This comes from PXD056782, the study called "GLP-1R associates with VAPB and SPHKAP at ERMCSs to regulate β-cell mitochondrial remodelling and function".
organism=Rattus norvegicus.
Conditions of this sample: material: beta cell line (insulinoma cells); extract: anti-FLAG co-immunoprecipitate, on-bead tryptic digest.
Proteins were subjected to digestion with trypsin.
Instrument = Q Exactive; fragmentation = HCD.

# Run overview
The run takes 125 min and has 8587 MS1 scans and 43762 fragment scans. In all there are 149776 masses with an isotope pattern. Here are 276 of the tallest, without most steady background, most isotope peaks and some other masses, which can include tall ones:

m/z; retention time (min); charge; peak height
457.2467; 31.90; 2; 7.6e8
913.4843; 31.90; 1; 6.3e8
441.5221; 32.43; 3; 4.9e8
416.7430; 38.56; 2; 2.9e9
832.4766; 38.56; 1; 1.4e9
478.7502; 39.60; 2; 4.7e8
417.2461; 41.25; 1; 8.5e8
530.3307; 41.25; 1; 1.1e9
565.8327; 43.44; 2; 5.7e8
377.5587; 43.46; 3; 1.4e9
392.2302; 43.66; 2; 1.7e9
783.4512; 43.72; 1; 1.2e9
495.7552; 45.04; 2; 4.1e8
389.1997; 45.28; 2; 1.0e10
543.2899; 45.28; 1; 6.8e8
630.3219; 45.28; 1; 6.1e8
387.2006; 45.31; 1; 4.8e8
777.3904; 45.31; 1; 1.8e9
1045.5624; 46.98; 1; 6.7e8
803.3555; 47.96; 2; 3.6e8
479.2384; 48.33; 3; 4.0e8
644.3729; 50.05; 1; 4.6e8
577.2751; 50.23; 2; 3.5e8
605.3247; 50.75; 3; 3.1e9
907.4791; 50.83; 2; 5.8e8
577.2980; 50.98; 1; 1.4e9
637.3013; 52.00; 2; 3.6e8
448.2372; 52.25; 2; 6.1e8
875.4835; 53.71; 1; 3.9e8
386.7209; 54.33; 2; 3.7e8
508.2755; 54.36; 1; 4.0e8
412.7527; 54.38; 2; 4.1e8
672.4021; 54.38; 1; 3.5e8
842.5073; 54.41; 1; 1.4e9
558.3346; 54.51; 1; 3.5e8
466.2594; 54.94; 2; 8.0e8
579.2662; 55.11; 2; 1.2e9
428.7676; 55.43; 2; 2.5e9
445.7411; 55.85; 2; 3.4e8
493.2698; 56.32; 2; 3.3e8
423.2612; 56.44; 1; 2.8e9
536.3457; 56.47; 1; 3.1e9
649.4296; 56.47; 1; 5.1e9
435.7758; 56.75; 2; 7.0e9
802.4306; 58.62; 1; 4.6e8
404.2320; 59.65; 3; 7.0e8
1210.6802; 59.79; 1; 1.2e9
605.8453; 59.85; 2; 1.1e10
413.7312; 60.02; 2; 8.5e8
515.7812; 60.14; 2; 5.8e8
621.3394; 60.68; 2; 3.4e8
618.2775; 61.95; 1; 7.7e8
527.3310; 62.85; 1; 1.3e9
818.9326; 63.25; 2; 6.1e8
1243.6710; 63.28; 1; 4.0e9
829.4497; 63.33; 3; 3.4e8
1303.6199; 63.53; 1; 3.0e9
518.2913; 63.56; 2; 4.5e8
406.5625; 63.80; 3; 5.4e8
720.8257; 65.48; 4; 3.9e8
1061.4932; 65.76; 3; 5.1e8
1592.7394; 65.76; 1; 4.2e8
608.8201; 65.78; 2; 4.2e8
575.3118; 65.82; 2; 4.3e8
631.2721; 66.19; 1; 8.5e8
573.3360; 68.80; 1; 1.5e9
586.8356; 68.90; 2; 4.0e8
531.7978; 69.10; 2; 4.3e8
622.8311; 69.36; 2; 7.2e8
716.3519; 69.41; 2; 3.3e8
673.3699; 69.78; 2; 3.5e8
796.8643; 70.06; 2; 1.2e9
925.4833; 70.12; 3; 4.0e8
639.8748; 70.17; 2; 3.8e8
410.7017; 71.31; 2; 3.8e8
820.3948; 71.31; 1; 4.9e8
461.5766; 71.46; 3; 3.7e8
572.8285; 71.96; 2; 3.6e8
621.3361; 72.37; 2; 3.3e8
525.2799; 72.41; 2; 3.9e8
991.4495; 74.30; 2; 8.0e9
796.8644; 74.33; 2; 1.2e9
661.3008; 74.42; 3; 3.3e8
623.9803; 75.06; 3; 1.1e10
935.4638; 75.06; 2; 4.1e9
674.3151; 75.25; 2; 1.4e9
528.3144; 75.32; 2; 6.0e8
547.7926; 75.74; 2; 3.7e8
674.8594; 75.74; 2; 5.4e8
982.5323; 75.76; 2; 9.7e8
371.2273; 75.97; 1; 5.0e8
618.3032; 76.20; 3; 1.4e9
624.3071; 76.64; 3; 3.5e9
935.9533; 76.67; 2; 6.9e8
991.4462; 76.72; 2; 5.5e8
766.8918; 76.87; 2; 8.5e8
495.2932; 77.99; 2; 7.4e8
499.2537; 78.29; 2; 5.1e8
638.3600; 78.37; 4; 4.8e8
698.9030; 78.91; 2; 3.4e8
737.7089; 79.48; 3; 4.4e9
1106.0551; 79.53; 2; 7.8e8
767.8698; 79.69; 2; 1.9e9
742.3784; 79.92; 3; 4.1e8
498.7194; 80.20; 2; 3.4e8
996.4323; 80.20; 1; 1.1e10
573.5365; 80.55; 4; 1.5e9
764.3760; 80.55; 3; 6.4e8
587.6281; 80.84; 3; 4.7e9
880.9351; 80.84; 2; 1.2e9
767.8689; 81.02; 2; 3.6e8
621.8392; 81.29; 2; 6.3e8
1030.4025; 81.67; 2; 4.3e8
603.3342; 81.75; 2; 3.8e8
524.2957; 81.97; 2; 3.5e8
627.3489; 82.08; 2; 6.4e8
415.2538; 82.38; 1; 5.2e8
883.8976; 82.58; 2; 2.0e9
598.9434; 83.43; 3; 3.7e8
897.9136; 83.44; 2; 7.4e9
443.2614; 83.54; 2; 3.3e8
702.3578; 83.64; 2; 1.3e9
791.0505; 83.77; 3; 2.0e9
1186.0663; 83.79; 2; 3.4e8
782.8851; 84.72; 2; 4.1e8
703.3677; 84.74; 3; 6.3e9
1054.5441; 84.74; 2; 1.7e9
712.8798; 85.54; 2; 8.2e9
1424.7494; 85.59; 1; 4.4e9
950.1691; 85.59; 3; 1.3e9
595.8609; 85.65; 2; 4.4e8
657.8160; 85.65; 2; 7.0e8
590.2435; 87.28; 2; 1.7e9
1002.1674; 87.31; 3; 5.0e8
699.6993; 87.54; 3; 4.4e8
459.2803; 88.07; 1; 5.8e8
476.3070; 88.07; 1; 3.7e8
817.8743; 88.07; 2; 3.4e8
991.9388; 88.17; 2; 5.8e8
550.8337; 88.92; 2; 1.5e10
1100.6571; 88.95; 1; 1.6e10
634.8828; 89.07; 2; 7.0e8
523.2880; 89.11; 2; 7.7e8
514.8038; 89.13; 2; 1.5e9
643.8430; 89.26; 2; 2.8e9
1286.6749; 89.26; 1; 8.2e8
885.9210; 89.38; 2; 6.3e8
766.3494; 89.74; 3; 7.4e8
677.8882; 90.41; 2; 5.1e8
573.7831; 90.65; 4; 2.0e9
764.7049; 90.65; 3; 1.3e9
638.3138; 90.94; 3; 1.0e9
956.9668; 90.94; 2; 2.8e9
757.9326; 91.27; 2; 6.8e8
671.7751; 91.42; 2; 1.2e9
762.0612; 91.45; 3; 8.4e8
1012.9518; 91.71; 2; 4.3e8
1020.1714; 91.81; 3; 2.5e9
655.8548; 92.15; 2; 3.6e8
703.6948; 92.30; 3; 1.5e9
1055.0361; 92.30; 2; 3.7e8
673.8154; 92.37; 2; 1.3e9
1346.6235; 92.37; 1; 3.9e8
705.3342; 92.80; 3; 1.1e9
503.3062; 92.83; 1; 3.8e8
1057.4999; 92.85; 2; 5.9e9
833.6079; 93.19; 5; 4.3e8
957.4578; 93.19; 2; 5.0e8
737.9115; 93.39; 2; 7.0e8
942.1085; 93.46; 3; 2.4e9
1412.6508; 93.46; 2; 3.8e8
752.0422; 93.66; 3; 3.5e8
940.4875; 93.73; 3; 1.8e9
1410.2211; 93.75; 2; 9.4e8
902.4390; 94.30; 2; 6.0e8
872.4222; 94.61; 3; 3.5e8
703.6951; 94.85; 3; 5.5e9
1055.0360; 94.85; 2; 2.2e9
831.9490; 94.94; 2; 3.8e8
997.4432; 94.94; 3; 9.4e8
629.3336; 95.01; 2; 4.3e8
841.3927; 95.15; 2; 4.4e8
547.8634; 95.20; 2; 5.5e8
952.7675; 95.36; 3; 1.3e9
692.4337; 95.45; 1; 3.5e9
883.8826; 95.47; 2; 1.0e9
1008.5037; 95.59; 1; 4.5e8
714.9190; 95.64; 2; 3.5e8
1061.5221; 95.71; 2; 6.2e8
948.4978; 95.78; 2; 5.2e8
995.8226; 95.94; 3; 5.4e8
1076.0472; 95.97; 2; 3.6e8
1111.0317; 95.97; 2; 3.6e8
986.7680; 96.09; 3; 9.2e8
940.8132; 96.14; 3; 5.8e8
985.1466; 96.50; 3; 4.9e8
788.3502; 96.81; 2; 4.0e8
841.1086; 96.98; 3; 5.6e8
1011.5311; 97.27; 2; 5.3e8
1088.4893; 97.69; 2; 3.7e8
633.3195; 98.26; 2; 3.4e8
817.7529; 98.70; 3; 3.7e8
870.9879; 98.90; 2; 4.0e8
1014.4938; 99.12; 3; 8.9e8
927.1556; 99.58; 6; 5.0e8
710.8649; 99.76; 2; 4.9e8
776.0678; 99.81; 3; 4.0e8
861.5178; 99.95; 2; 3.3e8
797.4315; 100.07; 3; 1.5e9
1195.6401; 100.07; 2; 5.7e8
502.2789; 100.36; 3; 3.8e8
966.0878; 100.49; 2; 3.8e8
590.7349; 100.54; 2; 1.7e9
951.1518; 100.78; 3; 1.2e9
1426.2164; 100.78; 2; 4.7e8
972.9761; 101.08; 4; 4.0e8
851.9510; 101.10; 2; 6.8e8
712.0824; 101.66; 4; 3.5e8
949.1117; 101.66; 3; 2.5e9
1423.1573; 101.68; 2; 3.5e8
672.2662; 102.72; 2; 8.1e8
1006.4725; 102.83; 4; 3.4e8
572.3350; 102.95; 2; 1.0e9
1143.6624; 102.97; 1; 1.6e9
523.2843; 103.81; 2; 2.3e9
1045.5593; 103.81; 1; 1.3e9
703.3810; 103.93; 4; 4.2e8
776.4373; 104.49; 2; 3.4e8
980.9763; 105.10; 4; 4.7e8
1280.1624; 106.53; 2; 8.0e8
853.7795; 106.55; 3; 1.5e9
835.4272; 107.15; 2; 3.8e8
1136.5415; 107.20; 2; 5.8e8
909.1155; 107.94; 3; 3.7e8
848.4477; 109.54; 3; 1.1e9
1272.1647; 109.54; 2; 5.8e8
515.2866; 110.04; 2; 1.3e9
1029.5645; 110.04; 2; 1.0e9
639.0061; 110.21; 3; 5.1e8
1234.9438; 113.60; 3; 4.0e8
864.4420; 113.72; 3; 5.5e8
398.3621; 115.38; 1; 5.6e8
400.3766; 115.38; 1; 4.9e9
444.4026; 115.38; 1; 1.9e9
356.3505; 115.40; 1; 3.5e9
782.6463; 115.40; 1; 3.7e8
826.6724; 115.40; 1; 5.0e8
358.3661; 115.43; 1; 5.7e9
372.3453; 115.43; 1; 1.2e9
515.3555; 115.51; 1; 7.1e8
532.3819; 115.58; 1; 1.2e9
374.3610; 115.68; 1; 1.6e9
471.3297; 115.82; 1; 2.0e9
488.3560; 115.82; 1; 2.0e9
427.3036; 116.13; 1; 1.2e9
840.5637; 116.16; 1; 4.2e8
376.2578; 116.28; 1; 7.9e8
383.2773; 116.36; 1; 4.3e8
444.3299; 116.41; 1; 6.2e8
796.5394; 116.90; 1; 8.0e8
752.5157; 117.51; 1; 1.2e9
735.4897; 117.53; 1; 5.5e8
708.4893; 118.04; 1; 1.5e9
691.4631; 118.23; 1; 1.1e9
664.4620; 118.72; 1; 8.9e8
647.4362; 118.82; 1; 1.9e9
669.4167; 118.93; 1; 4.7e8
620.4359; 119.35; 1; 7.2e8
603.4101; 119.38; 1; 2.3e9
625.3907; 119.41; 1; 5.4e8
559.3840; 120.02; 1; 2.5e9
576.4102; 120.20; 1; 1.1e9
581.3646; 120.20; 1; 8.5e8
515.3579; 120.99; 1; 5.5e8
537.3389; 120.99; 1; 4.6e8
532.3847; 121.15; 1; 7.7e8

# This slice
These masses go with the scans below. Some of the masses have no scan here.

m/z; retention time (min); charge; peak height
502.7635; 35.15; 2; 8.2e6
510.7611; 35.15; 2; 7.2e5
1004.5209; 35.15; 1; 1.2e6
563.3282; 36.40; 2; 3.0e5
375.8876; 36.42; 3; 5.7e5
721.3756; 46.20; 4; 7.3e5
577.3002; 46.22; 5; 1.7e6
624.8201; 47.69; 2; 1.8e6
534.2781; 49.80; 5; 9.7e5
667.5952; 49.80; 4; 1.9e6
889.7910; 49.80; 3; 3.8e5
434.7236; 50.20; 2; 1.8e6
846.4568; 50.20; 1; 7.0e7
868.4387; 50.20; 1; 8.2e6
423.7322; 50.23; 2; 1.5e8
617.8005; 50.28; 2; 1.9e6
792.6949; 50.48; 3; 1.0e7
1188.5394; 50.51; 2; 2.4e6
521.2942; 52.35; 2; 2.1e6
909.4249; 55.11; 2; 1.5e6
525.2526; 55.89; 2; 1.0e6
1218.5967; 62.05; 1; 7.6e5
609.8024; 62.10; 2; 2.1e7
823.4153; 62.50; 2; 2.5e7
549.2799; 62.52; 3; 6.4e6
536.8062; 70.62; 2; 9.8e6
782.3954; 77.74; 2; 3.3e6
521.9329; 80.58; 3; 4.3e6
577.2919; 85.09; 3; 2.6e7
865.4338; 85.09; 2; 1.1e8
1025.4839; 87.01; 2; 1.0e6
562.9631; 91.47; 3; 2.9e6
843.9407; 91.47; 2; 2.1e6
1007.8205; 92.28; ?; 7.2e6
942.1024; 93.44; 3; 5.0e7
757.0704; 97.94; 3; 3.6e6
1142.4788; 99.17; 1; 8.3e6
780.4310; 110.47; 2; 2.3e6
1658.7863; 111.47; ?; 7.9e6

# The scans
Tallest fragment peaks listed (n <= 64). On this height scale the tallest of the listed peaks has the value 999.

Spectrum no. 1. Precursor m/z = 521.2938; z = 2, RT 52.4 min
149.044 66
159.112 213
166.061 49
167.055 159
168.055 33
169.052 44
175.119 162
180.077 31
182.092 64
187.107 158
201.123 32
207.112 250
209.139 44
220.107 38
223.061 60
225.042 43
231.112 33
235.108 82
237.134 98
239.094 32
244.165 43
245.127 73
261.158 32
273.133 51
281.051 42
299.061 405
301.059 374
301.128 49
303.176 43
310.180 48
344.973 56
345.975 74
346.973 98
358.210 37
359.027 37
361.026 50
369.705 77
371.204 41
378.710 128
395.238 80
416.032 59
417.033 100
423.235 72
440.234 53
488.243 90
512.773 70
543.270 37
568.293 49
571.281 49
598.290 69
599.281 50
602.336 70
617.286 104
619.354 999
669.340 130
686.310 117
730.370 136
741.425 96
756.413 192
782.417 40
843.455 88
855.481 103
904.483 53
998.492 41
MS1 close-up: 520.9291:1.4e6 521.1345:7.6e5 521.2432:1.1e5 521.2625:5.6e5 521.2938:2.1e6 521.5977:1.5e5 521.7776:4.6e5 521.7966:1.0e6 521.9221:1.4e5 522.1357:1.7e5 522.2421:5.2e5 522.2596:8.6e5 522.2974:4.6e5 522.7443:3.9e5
Call: SVVHPFLSR
Reliability: 0.90
Peak labels:
159.112 → a2
175.119 → y1
187.107 → b2
245.127 → y2-17
310.180 → y5^2
358.210 → y3-17
369.705 → y6-18^2
378.710 → y6^2
395.238 → a4
423.235 → b4
619.354 → y5
756.413 → y6
855.481 → y7

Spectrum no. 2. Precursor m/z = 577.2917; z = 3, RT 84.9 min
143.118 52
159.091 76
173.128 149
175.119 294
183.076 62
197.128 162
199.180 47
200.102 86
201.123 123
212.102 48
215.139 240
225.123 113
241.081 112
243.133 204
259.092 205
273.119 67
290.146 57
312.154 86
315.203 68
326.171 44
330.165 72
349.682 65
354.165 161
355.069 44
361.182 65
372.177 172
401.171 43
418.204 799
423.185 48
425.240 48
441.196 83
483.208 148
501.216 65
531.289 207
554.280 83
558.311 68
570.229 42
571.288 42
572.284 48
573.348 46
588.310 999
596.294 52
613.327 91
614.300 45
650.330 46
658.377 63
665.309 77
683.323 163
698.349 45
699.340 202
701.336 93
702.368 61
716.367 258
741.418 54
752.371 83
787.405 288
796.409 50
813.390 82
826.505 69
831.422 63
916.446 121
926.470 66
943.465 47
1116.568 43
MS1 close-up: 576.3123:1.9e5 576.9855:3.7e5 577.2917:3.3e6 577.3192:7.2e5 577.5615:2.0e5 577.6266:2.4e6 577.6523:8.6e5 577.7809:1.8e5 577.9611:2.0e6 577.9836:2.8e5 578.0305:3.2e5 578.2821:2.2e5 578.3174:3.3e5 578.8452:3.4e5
Call: ELEELSLEAQGIGADR
Reliability: 0.99
Peak labels:
173.128 → internal-LS-28
175.119 → y1
200.102 → internal-AQ
201.123 → internal-LS
215.139 → a2
225.123 → b2-18
241.081 → internal-EE-18
243.133 → b2
259.092 → internal-EE
273.119 → y2-17
290.146 → y2
312.154 → internal-ELS-18
330.165 → internal-ELS
349.682 → y7-18^2
354.165 → b3-18
361.182 → y3
372.177 → b3
418.204 → y4
483.208 → b4-18
501.216 → b4
531.289 → y5
571.288 → prec-18^3
588.310 → y6
596.294 → b5-18
614.300 → b5
683.323 → b6-18
699.340 → y7-17
701.336 → b6
716.367 → y7
787.405 → y8
796.409 → b7-18
916.446 → y9
943.465 → b8
1116.568 → y11

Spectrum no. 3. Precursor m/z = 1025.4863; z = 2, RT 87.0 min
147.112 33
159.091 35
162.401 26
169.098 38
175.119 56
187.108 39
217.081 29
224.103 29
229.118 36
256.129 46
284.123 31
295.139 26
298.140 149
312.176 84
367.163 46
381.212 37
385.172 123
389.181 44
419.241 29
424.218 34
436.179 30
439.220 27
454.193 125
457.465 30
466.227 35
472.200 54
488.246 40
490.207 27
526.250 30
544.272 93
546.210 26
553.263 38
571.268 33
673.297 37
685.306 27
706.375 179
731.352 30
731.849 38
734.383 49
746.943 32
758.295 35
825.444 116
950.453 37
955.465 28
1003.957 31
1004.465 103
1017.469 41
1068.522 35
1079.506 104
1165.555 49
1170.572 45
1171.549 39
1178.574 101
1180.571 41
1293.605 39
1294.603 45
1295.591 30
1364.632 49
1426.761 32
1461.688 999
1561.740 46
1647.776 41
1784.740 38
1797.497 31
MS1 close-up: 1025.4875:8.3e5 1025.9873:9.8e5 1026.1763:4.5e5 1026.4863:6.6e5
Call: ESVSSVPADVETDESVLMR
Reliability: 0.99
Peak labels:
169.098 → internal-PA
175.119 → y1
187.108 → internal-SV
217.081 → b2
229.118 → internal-VE
284.123 → internal-PAD
298.140 → b3-18
385.172 → b4-18
419.241 → y3
472.200 → b5-18
490.207 → b5
571.268 → b6-18
731.352 → y13^2
731.849 → y13^2 M+1
734.383 → y6
950.453 → y8
1079.506 → y9
1178.574 → y10
1293.605 → y11
1294.603 → y11 M+1
1364.632 → y12
1461.688 → y13
1647.776 → y15

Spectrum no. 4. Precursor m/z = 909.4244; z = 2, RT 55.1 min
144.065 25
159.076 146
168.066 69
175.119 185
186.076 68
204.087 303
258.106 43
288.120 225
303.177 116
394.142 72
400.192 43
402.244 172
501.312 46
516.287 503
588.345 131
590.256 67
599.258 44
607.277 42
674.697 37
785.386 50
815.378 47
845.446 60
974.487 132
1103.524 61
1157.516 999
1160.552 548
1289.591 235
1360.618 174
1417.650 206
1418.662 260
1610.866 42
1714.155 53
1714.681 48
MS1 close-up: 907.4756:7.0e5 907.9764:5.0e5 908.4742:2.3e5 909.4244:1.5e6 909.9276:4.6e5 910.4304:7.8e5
Call: SAELGAEGEEQESVVQR
Reliability: 0.90
Peak labels:
159.076 → b2
175.119 → y1
258.106 → internal-EQ
288.120 → b3
303.177 → y2
402.244 → y3
501.312 → y4
588.345 → y5
845.446 → y7
974.487 → y8
1103.524 → y9
1160.552 → y10
1289.591 → y11
1360.618 → y12
1417.650 → y13
1418.662 → y13 M+1

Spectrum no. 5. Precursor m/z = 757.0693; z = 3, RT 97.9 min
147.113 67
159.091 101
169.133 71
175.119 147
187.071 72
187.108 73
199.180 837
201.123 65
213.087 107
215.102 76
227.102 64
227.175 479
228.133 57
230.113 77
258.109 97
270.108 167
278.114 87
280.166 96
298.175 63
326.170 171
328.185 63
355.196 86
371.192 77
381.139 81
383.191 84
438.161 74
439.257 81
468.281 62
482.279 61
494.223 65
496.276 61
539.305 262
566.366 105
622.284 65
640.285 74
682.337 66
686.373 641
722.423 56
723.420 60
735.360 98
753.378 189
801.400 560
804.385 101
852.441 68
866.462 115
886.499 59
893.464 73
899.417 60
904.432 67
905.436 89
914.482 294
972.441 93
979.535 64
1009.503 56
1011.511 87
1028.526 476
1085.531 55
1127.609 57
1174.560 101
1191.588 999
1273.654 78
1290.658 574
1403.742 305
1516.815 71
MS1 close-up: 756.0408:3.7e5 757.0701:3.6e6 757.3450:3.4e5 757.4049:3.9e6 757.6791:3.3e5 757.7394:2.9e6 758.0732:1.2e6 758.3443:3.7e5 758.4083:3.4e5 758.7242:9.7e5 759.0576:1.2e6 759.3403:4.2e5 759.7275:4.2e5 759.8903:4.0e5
Call: LLAGEGPDLLVYNLDFGGHLR
Reliability: 0.99
Peak labels:
175.119 → y1
187.071 → internal-GE
199.180 → a2
213.087 → internal-PD
227.175 → b2
228.133 → internal-NL
258.109 → internal-AGE
270.108 → internal-GPD
278.114 → internal-YN
326.170 → internal-PDL
371.192 → internal-LAGE
383.191 → internal-GPDL
439.257 → internal-PDLL
482.279 → y4
539.305 → y5
686.373 → y6
735.360 → b8-18
753.378 → b8
801.400 → y7
866.462 → b9
893.464 → y16^2
914.482 → y8
1028.526 → y9
1174.560 → y10-17
1191.588 → y10
1290.658 → y11
1403.742 → y12
1516.815 → y13

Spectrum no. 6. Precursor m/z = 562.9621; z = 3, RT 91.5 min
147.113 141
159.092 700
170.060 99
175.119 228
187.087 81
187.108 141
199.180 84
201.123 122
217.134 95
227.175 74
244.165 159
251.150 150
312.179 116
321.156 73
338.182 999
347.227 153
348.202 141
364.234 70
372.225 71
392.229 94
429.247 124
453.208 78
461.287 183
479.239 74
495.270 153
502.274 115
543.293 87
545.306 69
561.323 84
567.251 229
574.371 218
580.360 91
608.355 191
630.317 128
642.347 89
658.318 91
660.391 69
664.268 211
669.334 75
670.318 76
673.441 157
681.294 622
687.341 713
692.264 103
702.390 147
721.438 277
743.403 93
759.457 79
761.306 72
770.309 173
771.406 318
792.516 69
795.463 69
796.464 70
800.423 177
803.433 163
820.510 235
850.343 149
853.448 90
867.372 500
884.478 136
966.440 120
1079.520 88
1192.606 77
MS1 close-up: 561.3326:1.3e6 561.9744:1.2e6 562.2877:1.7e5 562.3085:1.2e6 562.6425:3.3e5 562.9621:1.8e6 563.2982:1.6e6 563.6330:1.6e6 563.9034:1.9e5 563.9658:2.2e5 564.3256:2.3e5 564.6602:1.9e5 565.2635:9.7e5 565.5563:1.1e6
Call: FPLHLLVWNNDYR
Reliability: 0.99
Peak labels:
159.092 → W immonium
175.119 → y1
199.180 → internal-LL-28
217.134 → a2
227.175 → internal-LL
251.150 → internal-LH
321.156 → y2-17
338.182 → y2
348.202 → internal-PLH
364.234 → internal-LHL
453.208 → y3
461.287 → internal-PLHL
495.270 → b4
567.251 → y4
574.371 → internal-PLHLL
580.360 → a5
608.355 → b5
664.268 → y5-17
673.441 → internal-PLHLLV
681.294 → y5
721.438 → b6
792.516 → a7
820.510 → b7
850.343 → y6-17
867.372 → y6
966.440 → y7
1079.520 → y8
1192.606 → y9

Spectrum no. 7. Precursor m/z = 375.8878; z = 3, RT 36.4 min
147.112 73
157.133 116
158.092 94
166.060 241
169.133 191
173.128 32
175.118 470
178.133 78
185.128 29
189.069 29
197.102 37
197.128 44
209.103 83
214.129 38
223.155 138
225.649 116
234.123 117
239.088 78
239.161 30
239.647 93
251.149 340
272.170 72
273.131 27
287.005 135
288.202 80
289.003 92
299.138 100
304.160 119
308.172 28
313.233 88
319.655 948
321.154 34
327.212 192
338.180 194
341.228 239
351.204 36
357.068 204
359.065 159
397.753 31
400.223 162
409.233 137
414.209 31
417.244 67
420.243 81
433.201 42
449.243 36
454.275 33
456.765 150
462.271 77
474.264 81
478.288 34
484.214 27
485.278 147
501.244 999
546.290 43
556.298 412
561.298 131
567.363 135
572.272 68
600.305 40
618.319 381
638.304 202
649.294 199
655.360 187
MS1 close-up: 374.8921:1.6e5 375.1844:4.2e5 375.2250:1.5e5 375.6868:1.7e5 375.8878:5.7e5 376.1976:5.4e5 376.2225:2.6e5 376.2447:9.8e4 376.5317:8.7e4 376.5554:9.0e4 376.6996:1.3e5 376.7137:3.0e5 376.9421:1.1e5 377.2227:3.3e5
Call: GRLPLREER
Reliability: 0.90
Peak labels:
158.092 → y1-17
175.118 → y1
197.102 → b2-17
214.129 → b2
304.160 → y2
327.212 → b3
400.223 → y6^2
433.201 → y3
456.765 → y7^2
572.272 → y4-17
Probable co-eluting peptide: RLAHCEELR (3+), giving y2 288.202, b3 341.228, y3 417.244, b4 478.288, y4 546.290, y5 649.294

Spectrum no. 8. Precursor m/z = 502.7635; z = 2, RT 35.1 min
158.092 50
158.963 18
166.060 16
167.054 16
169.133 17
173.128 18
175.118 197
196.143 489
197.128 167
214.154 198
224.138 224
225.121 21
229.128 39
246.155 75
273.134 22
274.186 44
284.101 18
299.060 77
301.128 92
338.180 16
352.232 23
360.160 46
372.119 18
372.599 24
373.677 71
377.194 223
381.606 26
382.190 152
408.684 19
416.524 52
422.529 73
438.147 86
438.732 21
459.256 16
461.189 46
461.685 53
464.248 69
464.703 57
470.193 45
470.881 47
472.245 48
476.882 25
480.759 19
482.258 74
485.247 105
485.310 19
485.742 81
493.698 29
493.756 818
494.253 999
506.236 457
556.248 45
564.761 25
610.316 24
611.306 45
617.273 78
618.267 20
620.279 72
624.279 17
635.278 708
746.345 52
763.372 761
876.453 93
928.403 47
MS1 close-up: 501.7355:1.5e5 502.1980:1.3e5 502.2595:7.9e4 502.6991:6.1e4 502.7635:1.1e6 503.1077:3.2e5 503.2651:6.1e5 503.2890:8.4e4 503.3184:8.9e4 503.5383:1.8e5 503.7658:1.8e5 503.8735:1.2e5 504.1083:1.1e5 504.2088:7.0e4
Call: QLKEEMAR
Reliability: 0.99
Peak labels:
158.092 → y1-17
175.118 → y1
214.154 → a2
224.138 → b2-18
225.121 → b2-17
229.128 → y2-17
246.155 → y2
352.232 → b3-18
373.677 → y6-17^2
377.194 → y3
382.190 → y6^2
438.732 → y7^2
482.258 → b4-17
493.756 → prec-18^2
494.253 → prec-18^2 M+1
506.236 → y4
610.316 → b5-18
611.306 → b5-17
617.273 → y5-18
635.278 → y5
746.345 → y6-17
763.372 → y6
876.453 → y7

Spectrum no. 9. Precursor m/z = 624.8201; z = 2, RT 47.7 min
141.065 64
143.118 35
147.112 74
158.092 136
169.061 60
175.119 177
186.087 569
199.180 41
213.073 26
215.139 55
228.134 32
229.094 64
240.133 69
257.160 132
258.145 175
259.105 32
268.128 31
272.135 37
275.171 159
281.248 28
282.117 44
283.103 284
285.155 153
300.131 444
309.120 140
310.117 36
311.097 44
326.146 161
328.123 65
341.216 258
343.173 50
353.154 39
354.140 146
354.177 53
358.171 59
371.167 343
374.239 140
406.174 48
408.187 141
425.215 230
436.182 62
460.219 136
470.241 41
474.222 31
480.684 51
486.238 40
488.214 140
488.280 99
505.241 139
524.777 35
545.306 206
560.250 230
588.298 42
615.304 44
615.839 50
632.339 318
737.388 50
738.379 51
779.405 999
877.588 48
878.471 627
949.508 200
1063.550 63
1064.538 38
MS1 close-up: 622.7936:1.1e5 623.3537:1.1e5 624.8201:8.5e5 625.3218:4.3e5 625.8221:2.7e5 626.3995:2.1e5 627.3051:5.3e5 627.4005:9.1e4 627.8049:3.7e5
Call: ANNAVFSGNVQK
Reliability: 0.99
Peak labels:
147.112 → y1
158.092 → a2
169.061 → b2-17
186.087 → b2
228.134 → internal-VQ
229.094 → internal-NN
257.160 → y2-18
258.145 → y2-17
259.105 → internal-SGN
272.135 → a3
275.171 → y2
282.117 → b3-18
283.103 → b3-17
285.155 → internal-NAV
300.131 → b3
343.173 → a4
353.154 → b4-18
354.140 → b4-17
358.171 → internal-SGNV
371.167 → b4
374.239 → y3
406.174 → internal-FSGN
470.241 → b5
488.280 → y4
545.306 → y5
615.304 → y6-17
632.339 → y6
779.405 → y7
878.471 → y8
949.508 → y9
1063.550 → y10

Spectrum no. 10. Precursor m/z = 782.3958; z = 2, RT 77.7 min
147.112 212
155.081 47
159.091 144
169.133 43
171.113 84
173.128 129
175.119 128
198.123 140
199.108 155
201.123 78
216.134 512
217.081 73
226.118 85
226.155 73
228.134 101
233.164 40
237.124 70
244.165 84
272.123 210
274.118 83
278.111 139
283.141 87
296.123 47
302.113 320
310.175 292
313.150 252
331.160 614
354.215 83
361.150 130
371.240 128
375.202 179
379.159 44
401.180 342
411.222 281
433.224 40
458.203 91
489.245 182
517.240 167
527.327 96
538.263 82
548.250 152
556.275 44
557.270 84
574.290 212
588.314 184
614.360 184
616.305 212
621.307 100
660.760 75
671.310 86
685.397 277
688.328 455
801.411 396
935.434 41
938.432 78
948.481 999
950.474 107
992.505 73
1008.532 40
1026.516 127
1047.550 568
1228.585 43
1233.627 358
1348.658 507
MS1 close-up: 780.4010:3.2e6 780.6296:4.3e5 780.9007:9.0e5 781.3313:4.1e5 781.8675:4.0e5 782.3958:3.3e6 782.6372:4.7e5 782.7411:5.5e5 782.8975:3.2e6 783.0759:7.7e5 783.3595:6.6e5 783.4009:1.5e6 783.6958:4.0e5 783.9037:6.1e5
Call: SKDWVFINYTYK
Reliability: 0.50
Other contenders: SKDWVFLNYTYK, probability 0.50
Leucine and isoleucine cannot be told apart here.
Peak labels (best match):
147.112 → y1
159.091 → W immonium
198.123 → b2-18
199.108 → b2-17
216.134 → b2
228.134 → internal-IN
274.118 → internal-DW-28
278.111 → internal-NY
302.113 → internal-DW
310.175 → y2
313.150 → b3-18
331.160 → b3
361.150 → internal-NYT-18
375.202 → internal-FIN
379.159 → internal-NYT
401.180 → internal-DWV
411.222 → y3
433.224 → internal-WVF
489.245 → a4
517.240 → b4
538.263 → internal-FINY
548.250 → internal-DWVF
556.275 → y4-18
574.290 → y4
588.314 → a5
616.305 → b5
688.328 → y5
801.411 → y6
948.481 → y7
1047.550 → y8
1233.627 → y9
1348.658 → y10

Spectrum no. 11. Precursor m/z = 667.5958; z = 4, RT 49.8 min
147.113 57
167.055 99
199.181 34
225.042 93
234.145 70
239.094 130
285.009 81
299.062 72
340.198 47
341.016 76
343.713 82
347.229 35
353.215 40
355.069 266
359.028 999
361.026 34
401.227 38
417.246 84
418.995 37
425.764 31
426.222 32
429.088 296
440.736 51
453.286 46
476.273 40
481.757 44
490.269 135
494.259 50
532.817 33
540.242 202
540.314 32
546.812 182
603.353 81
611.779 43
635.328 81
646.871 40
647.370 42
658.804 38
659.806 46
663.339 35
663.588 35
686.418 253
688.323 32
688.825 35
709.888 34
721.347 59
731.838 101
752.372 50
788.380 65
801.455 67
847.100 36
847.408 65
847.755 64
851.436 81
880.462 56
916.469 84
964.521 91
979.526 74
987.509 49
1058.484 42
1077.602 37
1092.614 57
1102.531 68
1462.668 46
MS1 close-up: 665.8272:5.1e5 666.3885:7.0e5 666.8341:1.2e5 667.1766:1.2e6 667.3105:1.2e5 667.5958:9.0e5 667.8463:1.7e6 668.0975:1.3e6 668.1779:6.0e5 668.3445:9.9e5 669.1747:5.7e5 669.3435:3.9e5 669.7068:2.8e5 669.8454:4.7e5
Call: KPARPNSEVLLSGSEDADDPNKLSK
Reliability: 0.99
Peak labels:
147.113 → y1
234.145 → y2
340.198 → internal-PNK
343.713 → y6^2
347.229 → y3
401.227 → y7^2
440.736 → b8^2
453.286 → b4
481.757 → b9-17^2
490.269 → b9^2
494.259 → y9^2
540.314 → internal-PNKLS
546.812 → b10^2
603.353 → b11^2
646.871 → b12^2
647.370 → b6-17
659.806 → y12^2
663.339 → prec-17^4
663.588 → prec-17^4 M+1
686.418 → y6
688.323 → y13^2
688.825 → y13^2 M+1
709.888 → b14-18^2
731.838 → y14^2
788.380 → y15^2
801.455 → y7
847.100 → y24^3
880.462 → b8
916.469 → y8
979.526 → b9
987.509 → y9
1092.614 → b10
1102.531 → y10
1462.668 → y14

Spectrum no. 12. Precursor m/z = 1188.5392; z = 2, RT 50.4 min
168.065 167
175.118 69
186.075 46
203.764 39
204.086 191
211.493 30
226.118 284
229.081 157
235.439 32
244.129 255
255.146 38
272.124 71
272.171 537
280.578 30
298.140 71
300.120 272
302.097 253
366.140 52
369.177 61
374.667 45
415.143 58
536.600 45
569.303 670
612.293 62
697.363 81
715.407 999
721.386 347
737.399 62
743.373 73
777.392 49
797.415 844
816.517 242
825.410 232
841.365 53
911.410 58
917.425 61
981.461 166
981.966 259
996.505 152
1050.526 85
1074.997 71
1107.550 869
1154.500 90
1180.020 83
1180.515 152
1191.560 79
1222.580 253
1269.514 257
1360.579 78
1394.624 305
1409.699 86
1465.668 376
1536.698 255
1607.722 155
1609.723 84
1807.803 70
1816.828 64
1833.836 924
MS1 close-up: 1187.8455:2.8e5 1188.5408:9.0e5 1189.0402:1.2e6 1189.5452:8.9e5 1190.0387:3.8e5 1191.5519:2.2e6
Call: (ac)-ADADKPEAAAGDDGPQQQPAEPR
Reliability: 0.99
Peak labels:
175.118 → y1
226.118 → internal-PQ
229.081 → b2
244.129 → internal-DK
255.146 → y2-17
272.124 → a3
272.171 → y2
298.140 → internal-PEA
300.120 → b3
302.097 → internal-DAD
369.177 → internal-PEAA
415.143 → b4
569.303 → y5
697.363 → y6
825.410 → y7
911.410 → b9
917.425 → y18^2
981.461 → y19^2
981.966 → y19^2 M+1
1050.526 → y9
1107.550 → y10
1154.500 → b12
1180.020 → prec-17^2
1180.515 → prec-17^2 M+1
1222.580 → y11
1269.514 → b13
1394.624 → y13
1465.668 → y14
1536.698 → y15
1607.722 → y16
1816.828 → y18-17
1833.836 → y18

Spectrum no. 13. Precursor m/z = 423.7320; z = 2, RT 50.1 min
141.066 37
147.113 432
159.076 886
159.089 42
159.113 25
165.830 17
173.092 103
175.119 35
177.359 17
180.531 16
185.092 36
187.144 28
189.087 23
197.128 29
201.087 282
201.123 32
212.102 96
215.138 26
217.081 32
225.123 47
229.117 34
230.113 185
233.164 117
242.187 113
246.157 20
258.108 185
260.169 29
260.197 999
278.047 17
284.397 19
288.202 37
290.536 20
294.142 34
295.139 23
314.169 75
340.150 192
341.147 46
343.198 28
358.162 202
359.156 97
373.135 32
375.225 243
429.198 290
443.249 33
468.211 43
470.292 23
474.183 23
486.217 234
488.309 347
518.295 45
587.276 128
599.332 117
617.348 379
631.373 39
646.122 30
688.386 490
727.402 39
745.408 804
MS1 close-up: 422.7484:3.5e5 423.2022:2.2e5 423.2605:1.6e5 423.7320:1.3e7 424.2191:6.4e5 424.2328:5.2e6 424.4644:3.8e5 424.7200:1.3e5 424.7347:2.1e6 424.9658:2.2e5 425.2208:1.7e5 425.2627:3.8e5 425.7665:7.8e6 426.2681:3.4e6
Call: TGAELDIK
Reliability: 0.99
Peak labels:
141.066 → b2-18
147.113 → y1
159.076 → b2
173.092 → internal-AE-28
201.087 → internal-AE
201.123 → internal-LD-28
212.102 → b3-18
229.117 → internal-LD
230.113 → b3
242.187 → y2-18
258.108 → internal-GAE
260.197 → y2
314.169 → internal-AEL
340.150 → internal-ELD-18
341.147 → b4-18
358.162 → internal-ELD
359.156 → b4
375.225 → y3
429.198 → internal-AELD
470.292 → y4-18
488.309 → y4
617.348 → y5
688.386 → y6
727.402 → y7-18
745.408 → y7

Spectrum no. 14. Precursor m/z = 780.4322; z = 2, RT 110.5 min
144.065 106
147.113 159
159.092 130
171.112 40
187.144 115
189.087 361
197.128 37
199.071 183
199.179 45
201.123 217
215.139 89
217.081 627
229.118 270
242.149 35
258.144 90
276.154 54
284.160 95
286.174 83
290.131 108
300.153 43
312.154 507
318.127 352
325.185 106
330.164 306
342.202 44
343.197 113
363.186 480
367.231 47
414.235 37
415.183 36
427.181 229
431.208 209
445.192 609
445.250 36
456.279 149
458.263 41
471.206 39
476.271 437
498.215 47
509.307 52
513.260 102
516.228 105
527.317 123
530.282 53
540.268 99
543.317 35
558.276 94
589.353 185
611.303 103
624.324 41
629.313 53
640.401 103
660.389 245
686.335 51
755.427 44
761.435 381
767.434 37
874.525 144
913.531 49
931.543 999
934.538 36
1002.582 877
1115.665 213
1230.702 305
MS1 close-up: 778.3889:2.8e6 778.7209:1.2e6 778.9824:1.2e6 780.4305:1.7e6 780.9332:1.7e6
Call: DTLDLAGLTALLSEK
Reliability: 0.99
Peak labels:
147.113 → y1
171.112 → internal-GL
187.144 → internal-TL-28
189.087 → a2
197.128 → internal-TL-18
199.071 → b2-18
201.123 → internal-LS
215.139 → internal-TL
217.081 → b2
229.118 → internal-LD
242.149 → internal-LAG
258.144 → y2-18
276.154 → y2
286.174 → internal-LTA
300.153 → internal-DLA
312.154 → b3-18
330.164 → b3
342.202 → internal-LDL
343.197 → internal-AGLT
363.186 → y3
427.181 → b4-18
445.192 → b4
458.263 → y4-18
476.271 → y4
530.282 → a5
540.268 → b5-18
558.276 → b5
589.353 → y5
611.303 → b6-18
629.313 → b6
660.389 → y6
686.335 → b7
761.435 → y7
874.525 → y8
913.531 → y9-18
931.543 → y9
1002.582 → y10
1115.665 → y11
1230.702 → y12

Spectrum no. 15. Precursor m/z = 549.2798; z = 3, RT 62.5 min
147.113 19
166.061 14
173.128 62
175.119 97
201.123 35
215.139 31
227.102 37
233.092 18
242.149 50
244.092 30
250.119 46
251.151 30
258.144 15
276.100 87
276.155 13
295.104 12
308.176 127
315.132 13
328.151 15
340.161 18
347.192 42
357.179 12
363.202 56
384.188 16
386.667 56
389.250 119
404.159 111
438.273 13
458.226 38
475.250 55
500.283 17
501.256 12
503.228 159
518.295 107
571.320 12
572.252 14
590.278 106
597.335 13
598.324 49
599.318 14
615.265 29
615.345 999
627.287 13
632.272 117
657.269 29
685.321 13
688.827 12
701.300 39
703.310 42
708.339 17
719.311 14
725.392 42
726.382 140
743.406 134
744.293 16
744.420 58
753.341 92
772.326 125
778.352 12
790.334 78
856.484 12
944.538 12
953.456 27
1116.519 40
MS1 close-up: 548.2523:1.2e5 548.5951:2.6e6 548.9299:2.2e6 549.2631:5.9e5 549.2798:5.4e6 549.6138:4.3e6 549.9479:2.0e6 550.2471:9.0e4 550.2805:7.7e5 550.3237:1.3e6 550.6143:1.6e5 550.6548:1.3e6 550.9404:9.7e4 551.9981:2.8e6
Call: M(ox)QQVEASLQPETLR
Reliability: 0.99
Peak labels:
173.128 → internal-SL-28
175.119 → y1
201.123 → internal-SL
215.139 → internal-TL
227.102 → internal-PE
242.149 → internal-LQ
276.100 → b2
308.176 → y5^2
328.151 → internal-PET
340.161 → b3-64
357.179 → internal-QVE
363.202 → y6-18^2
389.250 → y3
404.159 → b3
500.283 → y4-18
503.228 → b4
518.295 → y4
597.335 → y5-18
598.324 → y5-17
615.345 → y5
632.272 → b5
703.310 → b6
725.392 → y6-18
726.382 → y6-17
743.406 → y6
772.326 → b7-18
790.334 → b7
856.484 → y7

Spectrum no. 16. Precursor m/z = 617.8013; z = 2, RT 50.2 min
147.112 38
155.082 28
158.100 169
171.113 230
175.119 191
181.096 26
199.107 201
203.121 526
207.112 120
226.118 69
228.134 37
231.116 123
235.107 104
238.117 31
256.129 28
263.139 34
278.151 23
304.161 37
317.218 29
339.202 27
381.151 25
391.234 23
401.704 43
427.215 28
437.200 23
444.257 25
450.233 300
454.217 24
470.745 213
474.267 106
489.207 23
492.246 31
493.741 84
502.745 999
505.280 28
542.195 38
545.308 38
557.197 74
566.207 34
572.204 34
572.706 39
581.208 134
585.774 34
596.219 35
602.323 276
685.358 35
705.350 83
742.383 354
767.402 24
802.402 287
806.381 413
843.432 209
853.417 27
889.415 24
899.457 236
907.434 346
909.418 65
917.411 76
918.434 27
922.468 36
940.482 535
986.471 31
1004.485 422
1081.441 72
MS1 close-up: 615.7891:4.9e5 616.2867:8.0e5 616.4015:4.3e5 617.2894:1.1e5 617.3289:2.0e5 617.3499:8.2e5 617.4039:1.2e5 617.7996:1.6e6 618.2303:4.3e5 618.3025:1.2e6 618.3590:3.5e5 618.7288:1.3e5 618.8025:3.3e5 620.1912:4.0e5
Call: MVPTGM(ox)GAGLER
Reliability: 0.99
Peak labels:
171.113 → internal-GL
175.119 → y1
181.096 → internal-PT-18
199.107 → internal-PT
203.121 → a2
231.116 → b2
238.117 → internal-PTG-18
256.129 → internal-PTG
304.161 → y2
454.217 → y9^2
470.745 → y10-64^2
474.267 → y4
493.741 → y10-18^2
502.745 → y10^2
545.308 → y5
602.323 → y6
685.358 → y7-64
742.383 → y8-64
806.381 → y8
843.432 → y9-64
889.415 → y9-18
907.434 → y9
940.482 → y10-64
986.471 → y10-18
1004.485 → y10

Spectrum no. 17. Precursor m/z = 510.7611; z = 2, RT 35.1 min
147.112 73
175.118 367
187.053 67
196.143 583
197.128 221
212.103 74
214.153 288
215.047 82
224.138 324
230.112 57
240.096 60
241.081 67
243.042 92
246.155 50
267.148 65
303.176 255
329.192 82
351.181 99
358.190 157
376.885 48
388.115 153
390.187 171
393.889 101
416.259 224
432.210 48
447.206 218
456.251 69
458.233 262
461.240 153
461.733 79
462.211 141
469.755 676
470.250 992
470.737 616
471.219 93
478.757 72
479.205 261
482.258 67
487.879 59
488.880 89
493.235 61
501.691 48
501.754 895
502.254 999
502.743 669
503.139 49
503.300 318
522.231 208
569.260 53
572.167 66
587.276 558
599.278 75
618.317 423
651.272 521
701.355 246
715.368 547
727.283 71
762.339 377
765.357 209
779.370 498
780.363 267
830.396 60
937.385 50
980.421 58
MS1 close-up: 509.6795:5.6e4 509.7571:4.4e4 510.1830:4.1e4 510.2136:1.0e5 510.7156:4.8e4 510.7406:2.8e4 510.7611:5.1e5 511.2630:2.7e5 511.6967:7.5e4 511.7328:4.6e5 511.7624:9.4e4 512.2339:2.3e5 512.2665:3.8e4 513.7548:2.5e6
Relative to scan 8, the neutral mass is about 16.00 Da heavier. The peaks in common include that scan's y1 and y2. Shifted by that mass, divided by the ion's charge: that scan's y4 to 522.231, y5 to 651.272, y6 to 779.370, y6^2 to 390.187.
Call: QLKEEM(ox)AR
Reliability: 0.99
Peak labels:
175.118 → y1
214.153 → a2
224.138 → b2-18
246.155 → y2
329.192 → y3-64
358.190 → y6-64^2
390.187 → y6^2
458.233 → y4-64
478.757 → prec-64^2
482.258 → b4-17
501.754 → prec-18^2
502.254 → prec-18^2 M+1
522.231 → y4
587.276 → y5-64
651.272 → y5
715.368 → y6-64
762.339 → y6-17
779.370 → y6

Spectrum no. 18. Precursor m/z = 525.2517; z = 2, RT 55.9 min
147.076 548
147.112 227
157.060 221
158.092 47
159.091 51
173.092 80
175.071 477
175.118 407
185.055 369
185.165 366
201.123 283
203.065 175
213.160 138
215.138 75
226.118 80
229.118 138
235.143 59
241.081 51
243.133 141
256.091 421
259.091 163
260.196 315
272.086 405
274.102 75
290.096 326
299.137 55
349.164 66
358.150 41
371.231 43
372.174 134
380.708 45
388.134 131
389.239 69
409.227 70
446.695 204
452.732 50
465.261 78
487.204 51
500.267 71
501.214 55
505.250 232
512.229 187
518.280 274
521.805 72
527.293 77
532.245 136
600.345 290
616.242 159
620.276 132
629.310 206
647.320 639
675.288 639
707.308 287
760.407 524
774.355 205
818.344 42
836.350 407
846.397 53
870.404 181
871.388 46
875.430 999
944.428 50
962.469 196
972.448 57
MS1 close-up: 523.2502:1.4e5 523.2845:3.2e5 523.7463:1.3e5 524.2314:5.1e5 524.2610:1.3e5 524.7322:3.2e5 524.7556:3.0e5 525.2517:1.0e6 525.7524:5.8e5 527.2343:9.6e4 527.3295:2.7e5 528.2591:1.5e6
Call: SSDLEEELK
Reliability: 0.99
Peak labels:
147.076 → a2
147.112 → y1
157.060 → b2-18
175.071 → b2
185.055 → internal-SD-18
201.123 → internal-DL-28
203.065 → internal-SD
215.138 → internal-LE-28
229.118 → internal-DL
241.081 → internal-EE-18
243.133 → internal-LE
259.091 → internal-EE
260.196 → y2
272.086 → b3-18
290.096 → b3
371.231 → y3-18
372.174 → internal-LEE
380.708 → y6^2
388.134 → internal-EEE
389.239 → y3
487.204 → internal-DLEE
500.267 → y4-18
501.214 → internal-LEEE
518.280 → y4
629.310 → y5-18
647.320 → y5
760.407 → y6
875.430 → y7
962.469 → y8

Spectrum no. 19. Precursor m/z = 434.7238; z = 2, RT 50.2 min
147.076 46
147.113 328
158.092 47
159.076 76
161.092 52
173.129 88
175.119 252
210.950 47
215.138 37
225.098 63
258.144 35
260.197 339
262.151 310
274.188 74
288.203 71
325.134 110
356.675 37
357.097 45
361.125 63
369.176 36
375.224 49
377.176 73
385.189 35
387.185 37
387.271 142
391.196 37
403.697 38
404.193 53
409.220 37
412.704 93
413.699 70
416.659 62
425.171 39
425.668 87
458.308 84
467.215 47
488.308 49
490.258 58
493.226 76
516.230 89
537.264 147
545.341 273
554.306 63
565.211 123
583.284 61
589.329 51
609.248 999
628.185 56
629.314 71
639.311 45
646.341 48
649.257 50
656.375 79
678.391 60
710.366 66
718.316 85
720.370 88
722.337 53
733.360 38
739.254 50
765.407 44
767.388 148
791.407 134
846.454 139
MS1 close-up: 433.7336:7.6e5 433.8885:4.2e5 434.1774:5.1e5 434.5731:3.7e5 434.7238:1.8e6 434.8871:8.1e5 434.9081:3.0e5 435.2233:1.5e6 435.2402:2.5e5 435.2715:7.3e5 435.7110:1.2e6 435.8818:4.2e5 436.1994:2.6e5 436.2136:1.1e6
Compared with scan 13, this peptide measures about 21.98 Da heavier. Recurring here: that scan's b2, y1, y2, y3 and y4. Shifted by that mass: that scan's y6 to 710.366, y7 to 767.388.
Call: TGAELDIK and a sodium ion in place of a proton (+21.982 Da), position not fixed by the fragments
Reliability: 0.90
Peak labels:
147.113 → y1
159.076 → b2
260.197 → y2
375.224 → y3
488.308 → y4
493.226 → internal-E(na)LDI
609.248 → b6
710.366 → y6
722.337 → b7
767.388 → y7

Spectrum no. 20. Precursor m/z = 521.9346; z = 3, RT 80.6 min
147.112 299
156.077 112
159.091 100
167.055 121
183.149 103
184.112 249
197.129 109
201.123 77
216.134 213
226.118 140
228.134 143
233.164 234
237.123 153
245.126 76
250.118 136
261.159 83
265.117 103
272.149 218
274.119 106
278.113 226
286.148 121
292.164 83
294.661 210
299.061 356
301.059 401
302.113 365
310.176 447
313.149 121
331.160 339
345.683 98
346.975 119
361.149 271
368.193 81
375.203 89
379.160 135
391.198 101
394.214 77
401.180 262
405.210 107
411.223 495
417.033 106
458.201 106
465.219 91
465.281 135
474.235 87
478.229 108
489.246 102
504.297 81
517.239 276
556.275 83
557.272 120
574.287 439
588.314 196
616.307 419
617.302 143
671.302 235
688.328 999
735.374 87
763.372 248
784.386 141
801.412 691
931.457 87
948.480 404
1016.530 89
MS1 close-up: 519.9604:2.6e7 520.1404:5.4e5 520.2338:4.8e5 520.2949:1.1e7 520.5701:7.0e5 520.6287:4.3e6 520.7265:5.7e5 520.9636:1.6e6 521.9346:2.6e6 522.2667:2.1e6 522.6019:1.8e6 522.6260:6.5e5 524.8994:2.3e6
Call: SKDWVFINYTYK
Reliability: 0.50
Other contenders: SKDWVFLNYTYK, probability 0.50
Leucine and isoleucine cannot be told apart here.
Peak labels (best match):
147.112 → y1
159.091 → W immonium
216.134 → b2
228.134 → internal-IN
233.164 → internal-FI-28
237.123 → internal-YT-28
250.118 → b4-18^2
261.159 → internal-FI
265.117 → internal-YT
274.119 → internal-DW-28
278.113 → internal-NY
292.164 → y2-18
302.113 → internal-DW
310.176 → y2
313.149 → b3-18
331.160 → b3
361.149 → internal-NYT-18
375.203 → internal-FIN
379.160 → internal-NYT
391.198 → internal-INY
401.180 → internal-DWV
411.223 → y3
489.246 → a4
517.239 → b4
556.275 → y4-18
574.287 → y4
588.314 → a5
616.307 → b5
671.302 → y5-17
688.328 → y5
763.372 → b6
784.386 → y6-17
801.412 → y6
931.457 → y7-17
948.480 → y7

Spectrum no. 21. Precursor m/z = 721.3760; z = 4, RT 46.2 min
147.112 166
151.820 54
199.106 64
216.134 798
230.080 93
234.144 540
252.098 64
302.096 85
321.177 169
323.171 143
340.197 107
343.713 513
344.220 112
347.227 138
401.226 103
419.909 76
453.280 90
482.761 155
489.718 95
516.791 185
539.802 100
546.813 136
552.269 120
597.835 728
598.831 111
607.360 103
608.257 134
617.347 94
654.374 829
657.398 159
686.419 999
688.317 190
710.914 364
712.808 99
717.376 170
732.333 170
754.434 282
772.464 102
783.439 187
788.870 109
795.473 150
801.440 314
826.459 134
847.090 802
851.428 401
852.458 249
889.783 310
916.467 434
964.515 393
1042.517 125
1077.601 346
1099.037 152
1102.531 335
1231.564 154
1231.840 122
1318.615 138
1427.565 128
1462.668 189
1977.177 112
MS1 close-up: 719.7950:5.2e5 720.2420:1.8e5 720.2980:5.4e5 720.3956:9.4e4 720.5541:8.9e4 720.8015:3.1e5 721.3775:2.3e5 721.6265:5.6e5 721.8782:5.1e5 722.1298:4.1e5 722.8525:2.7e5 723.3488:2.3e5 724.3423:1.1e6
Against scan 11, the neutral mass is about 215.12 Da heavier. Recurring here: scan 11's y6^2, y7, y7^2, y8, y10, y13^2, y14 and y24^3. Shifted by that mass, divided by the ion's charge: scan 11's b9^2 to 597.835 (b11^2 here), b10^2 to 654.374 (b12^2 here), b11^2 to 710.914 (b13^2 here), b12^2 to 754.434 (b14^2 here).
Call: SKKPARPNSEVLLSGSEDADDPNKLSK
Reliability: 0.99
Peak labels:
147.112 → y1
199.106 → b2-17
216.134 → b2
234.144 → y2
302.096 → internal-DAD
340.197 → internal-PNK
343.713 → y6^2
347.227 → y3
401.226 → y7^2
453.280 → internal-PNKL
597.835 → b11^2
654.374 → b12^2
686.419 → y6
688.317 → y13^2
710.914 → b13^2
754.434 → b14^2
783.439 → y7-18
801.440 → y7
826.459 → b16^2
847.090 → y24^3
889.783 → y25^3
916.467 → y8
1099.037 → b21^2
1102.531 → y10
1231.564 → y11
1318.615 → y12
1462.668 → y14

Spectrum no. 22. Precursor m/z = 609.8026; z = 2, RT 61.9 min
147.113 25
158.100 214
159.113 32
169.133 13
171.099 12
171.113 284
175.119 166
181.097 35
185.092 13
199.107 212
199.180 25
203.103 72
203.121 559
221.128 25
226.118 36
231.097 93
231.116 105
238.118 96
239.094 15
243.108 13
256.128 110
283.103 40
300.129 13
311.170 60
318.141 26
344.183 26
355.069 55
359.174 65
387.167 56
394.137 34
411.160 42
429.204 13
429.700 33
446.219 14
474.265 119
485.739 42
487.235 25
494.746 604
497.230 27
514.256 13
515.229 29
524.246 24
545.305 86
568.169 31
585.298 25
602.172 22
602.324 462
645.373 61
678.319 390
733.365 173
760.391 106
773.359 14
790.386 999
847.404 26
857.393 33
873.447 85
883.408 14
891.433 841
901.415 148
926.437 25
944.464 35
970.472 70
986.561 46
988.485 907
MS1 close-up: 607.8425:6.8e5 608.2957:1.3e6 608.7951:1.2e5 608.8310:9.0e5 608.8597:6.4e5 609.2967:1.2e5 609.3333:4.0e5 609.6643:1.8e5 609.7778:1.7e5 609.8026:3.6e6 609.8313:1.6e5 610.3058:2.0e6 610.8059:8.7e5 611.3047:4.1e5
Relative to scan 16, the neutral mass is about 16.00 Da lighter. The peaks in common include scan 16's b2, y1, y4, y5 and y6. Moved by the same mass, divided by the ion's charge: scan 16's y8 to 790.386, y9 to 891.433, y9^2 to 446.219, y10 to 988.485, y10^2 to 494.746.
Call: MVPTGMGAGLER
Reliability: 0.99
Peak labels:
171.113 → internal-GL
175.119 → y1
181.097 → internal-PT-18
199.107 → internal-PT
203.121 → a2
231.116 → b2
238.118 → internal-PTG-18
256.128 → internal-PTG
387.167 → internal-PTGM
446.219 → y9^2
474.265 → y4
485.739 → y10-18^2
494.746 → y10^2
515.229 → internal-PTGMGA
545.305 → y5
585.298 → y6-17
602.324 → y6
733.365 → y7
773.359 → y8-17
790.386 → y8
891.433 → y9
970.472 → y10-18
988.485 → y10

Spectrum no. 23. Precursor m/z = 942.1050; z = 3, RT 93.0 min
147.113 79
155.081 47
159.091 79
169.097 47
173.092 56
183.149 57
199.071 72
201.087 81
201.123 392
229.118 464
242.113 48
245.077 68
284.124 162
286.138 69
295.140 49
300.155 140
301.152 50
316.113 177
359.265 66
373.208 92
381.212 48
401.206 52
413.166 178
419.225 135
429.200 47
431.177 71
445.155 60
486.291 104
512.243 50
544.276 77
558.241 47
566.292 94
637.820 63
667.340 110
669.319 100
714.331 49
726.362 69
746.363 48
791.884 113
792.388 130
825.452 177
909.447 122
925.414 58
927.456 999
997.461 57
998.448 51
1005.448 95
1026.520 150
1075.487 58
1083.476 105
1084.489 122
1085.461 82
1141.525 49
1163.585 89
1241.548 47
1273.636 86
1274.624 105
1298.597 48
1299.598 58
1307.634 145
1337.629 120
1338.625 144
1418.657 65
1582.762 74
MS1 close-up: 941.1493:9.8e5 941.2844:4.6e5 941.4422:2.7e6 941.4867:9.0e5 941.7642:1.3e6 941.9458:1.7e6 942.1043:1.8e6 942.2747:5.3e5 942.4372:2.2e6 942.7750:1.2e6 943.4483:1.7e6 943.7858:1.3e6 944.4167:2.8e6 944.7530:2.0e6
Call: no peptide assigned

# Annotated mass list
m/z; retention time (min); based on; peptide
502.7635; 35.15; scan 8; QLKEEMAR
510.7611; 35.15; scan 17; QLKEEM(ox)AR
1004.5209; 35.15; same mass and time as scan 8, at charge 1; QLKEEMAR
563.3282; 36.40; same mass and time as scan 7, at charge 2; GRLPLREER
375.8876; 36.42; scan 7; GRLPLREER
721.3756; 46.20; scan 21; SKKPARPNSEVLLSGSEDADDPNKLSK
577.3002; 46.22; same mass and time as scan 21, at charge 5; SKKPARPNSEVLLSGSEDADDPNKLSK
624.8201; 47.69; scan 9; ANNAVFSGNVQK
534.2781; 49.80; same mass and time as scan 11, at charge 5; KPARPNSEVLLSGSEDADDPNKLSK
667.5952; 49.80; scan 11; KPARPNSEVLLSGSEDADDPNKLSK
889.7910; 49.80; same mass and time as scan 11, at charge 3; KPARPNSEVLLSGSEDADDPNKLSK
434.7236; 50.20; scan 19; TGAELDIK, carrying a sodium ion in place of a proton (+21.982 Da) at an undetermined site
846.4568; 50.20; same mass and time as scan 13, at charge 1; TGAELDIK
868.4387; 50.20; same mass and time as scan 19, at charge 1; TGAELDIK and a sodium ion in place of a proton (+21.982 Da), position not fixed by the fragments
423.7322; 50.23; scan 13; TGAELDIK
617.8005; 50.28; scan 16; MVPTGM(ox)GAGLER
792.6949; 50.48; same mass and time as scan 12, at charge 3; (ac)-ADADKPEAAAGDDGPQQQPAEPR
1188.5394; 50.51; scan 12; (ac)-ADADKPEAAAGDDGPQQQPAEPR
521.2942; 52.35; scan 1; SVVHPFLSR
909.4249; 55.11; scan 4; SAELGAEGEEQESVVQR
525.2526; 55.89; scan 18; SSDLEEELK
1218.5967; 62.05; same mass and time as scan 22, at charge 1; MVPTGMGAGLER
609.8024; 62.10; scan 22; MVPTGMGAGLER
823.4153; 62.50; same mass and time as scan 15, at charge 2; M(ox)QQVEASLQPETLR
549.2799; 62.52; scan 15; M(ox)QQVEASLQPETLR
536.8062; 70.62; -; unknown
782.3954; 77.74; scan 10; SKDWVFINYTYK (I or L uncertain)
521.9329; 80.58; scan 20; SKDWVFINYTYK (I or L uncertain)
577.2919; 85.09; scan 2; ELEELSLEAQGIGADR
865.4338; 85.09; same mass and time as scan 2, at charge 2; ELEELSLEAQGIGADR
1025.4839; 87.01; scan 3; ESVSSVPADVETDESVLMR
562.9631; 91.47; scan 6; FPLHLLVWNNDYR
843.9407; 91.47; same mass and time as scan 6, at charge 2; FPLHLLVWNNDYR
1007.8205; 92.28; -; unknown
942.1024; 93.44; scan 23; unknown
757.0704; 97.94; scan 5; LLAGEGPDLLVYNLDFGGHLR
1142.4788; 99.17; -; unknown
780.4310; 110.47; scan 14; DTLDLAGLTALLSEK
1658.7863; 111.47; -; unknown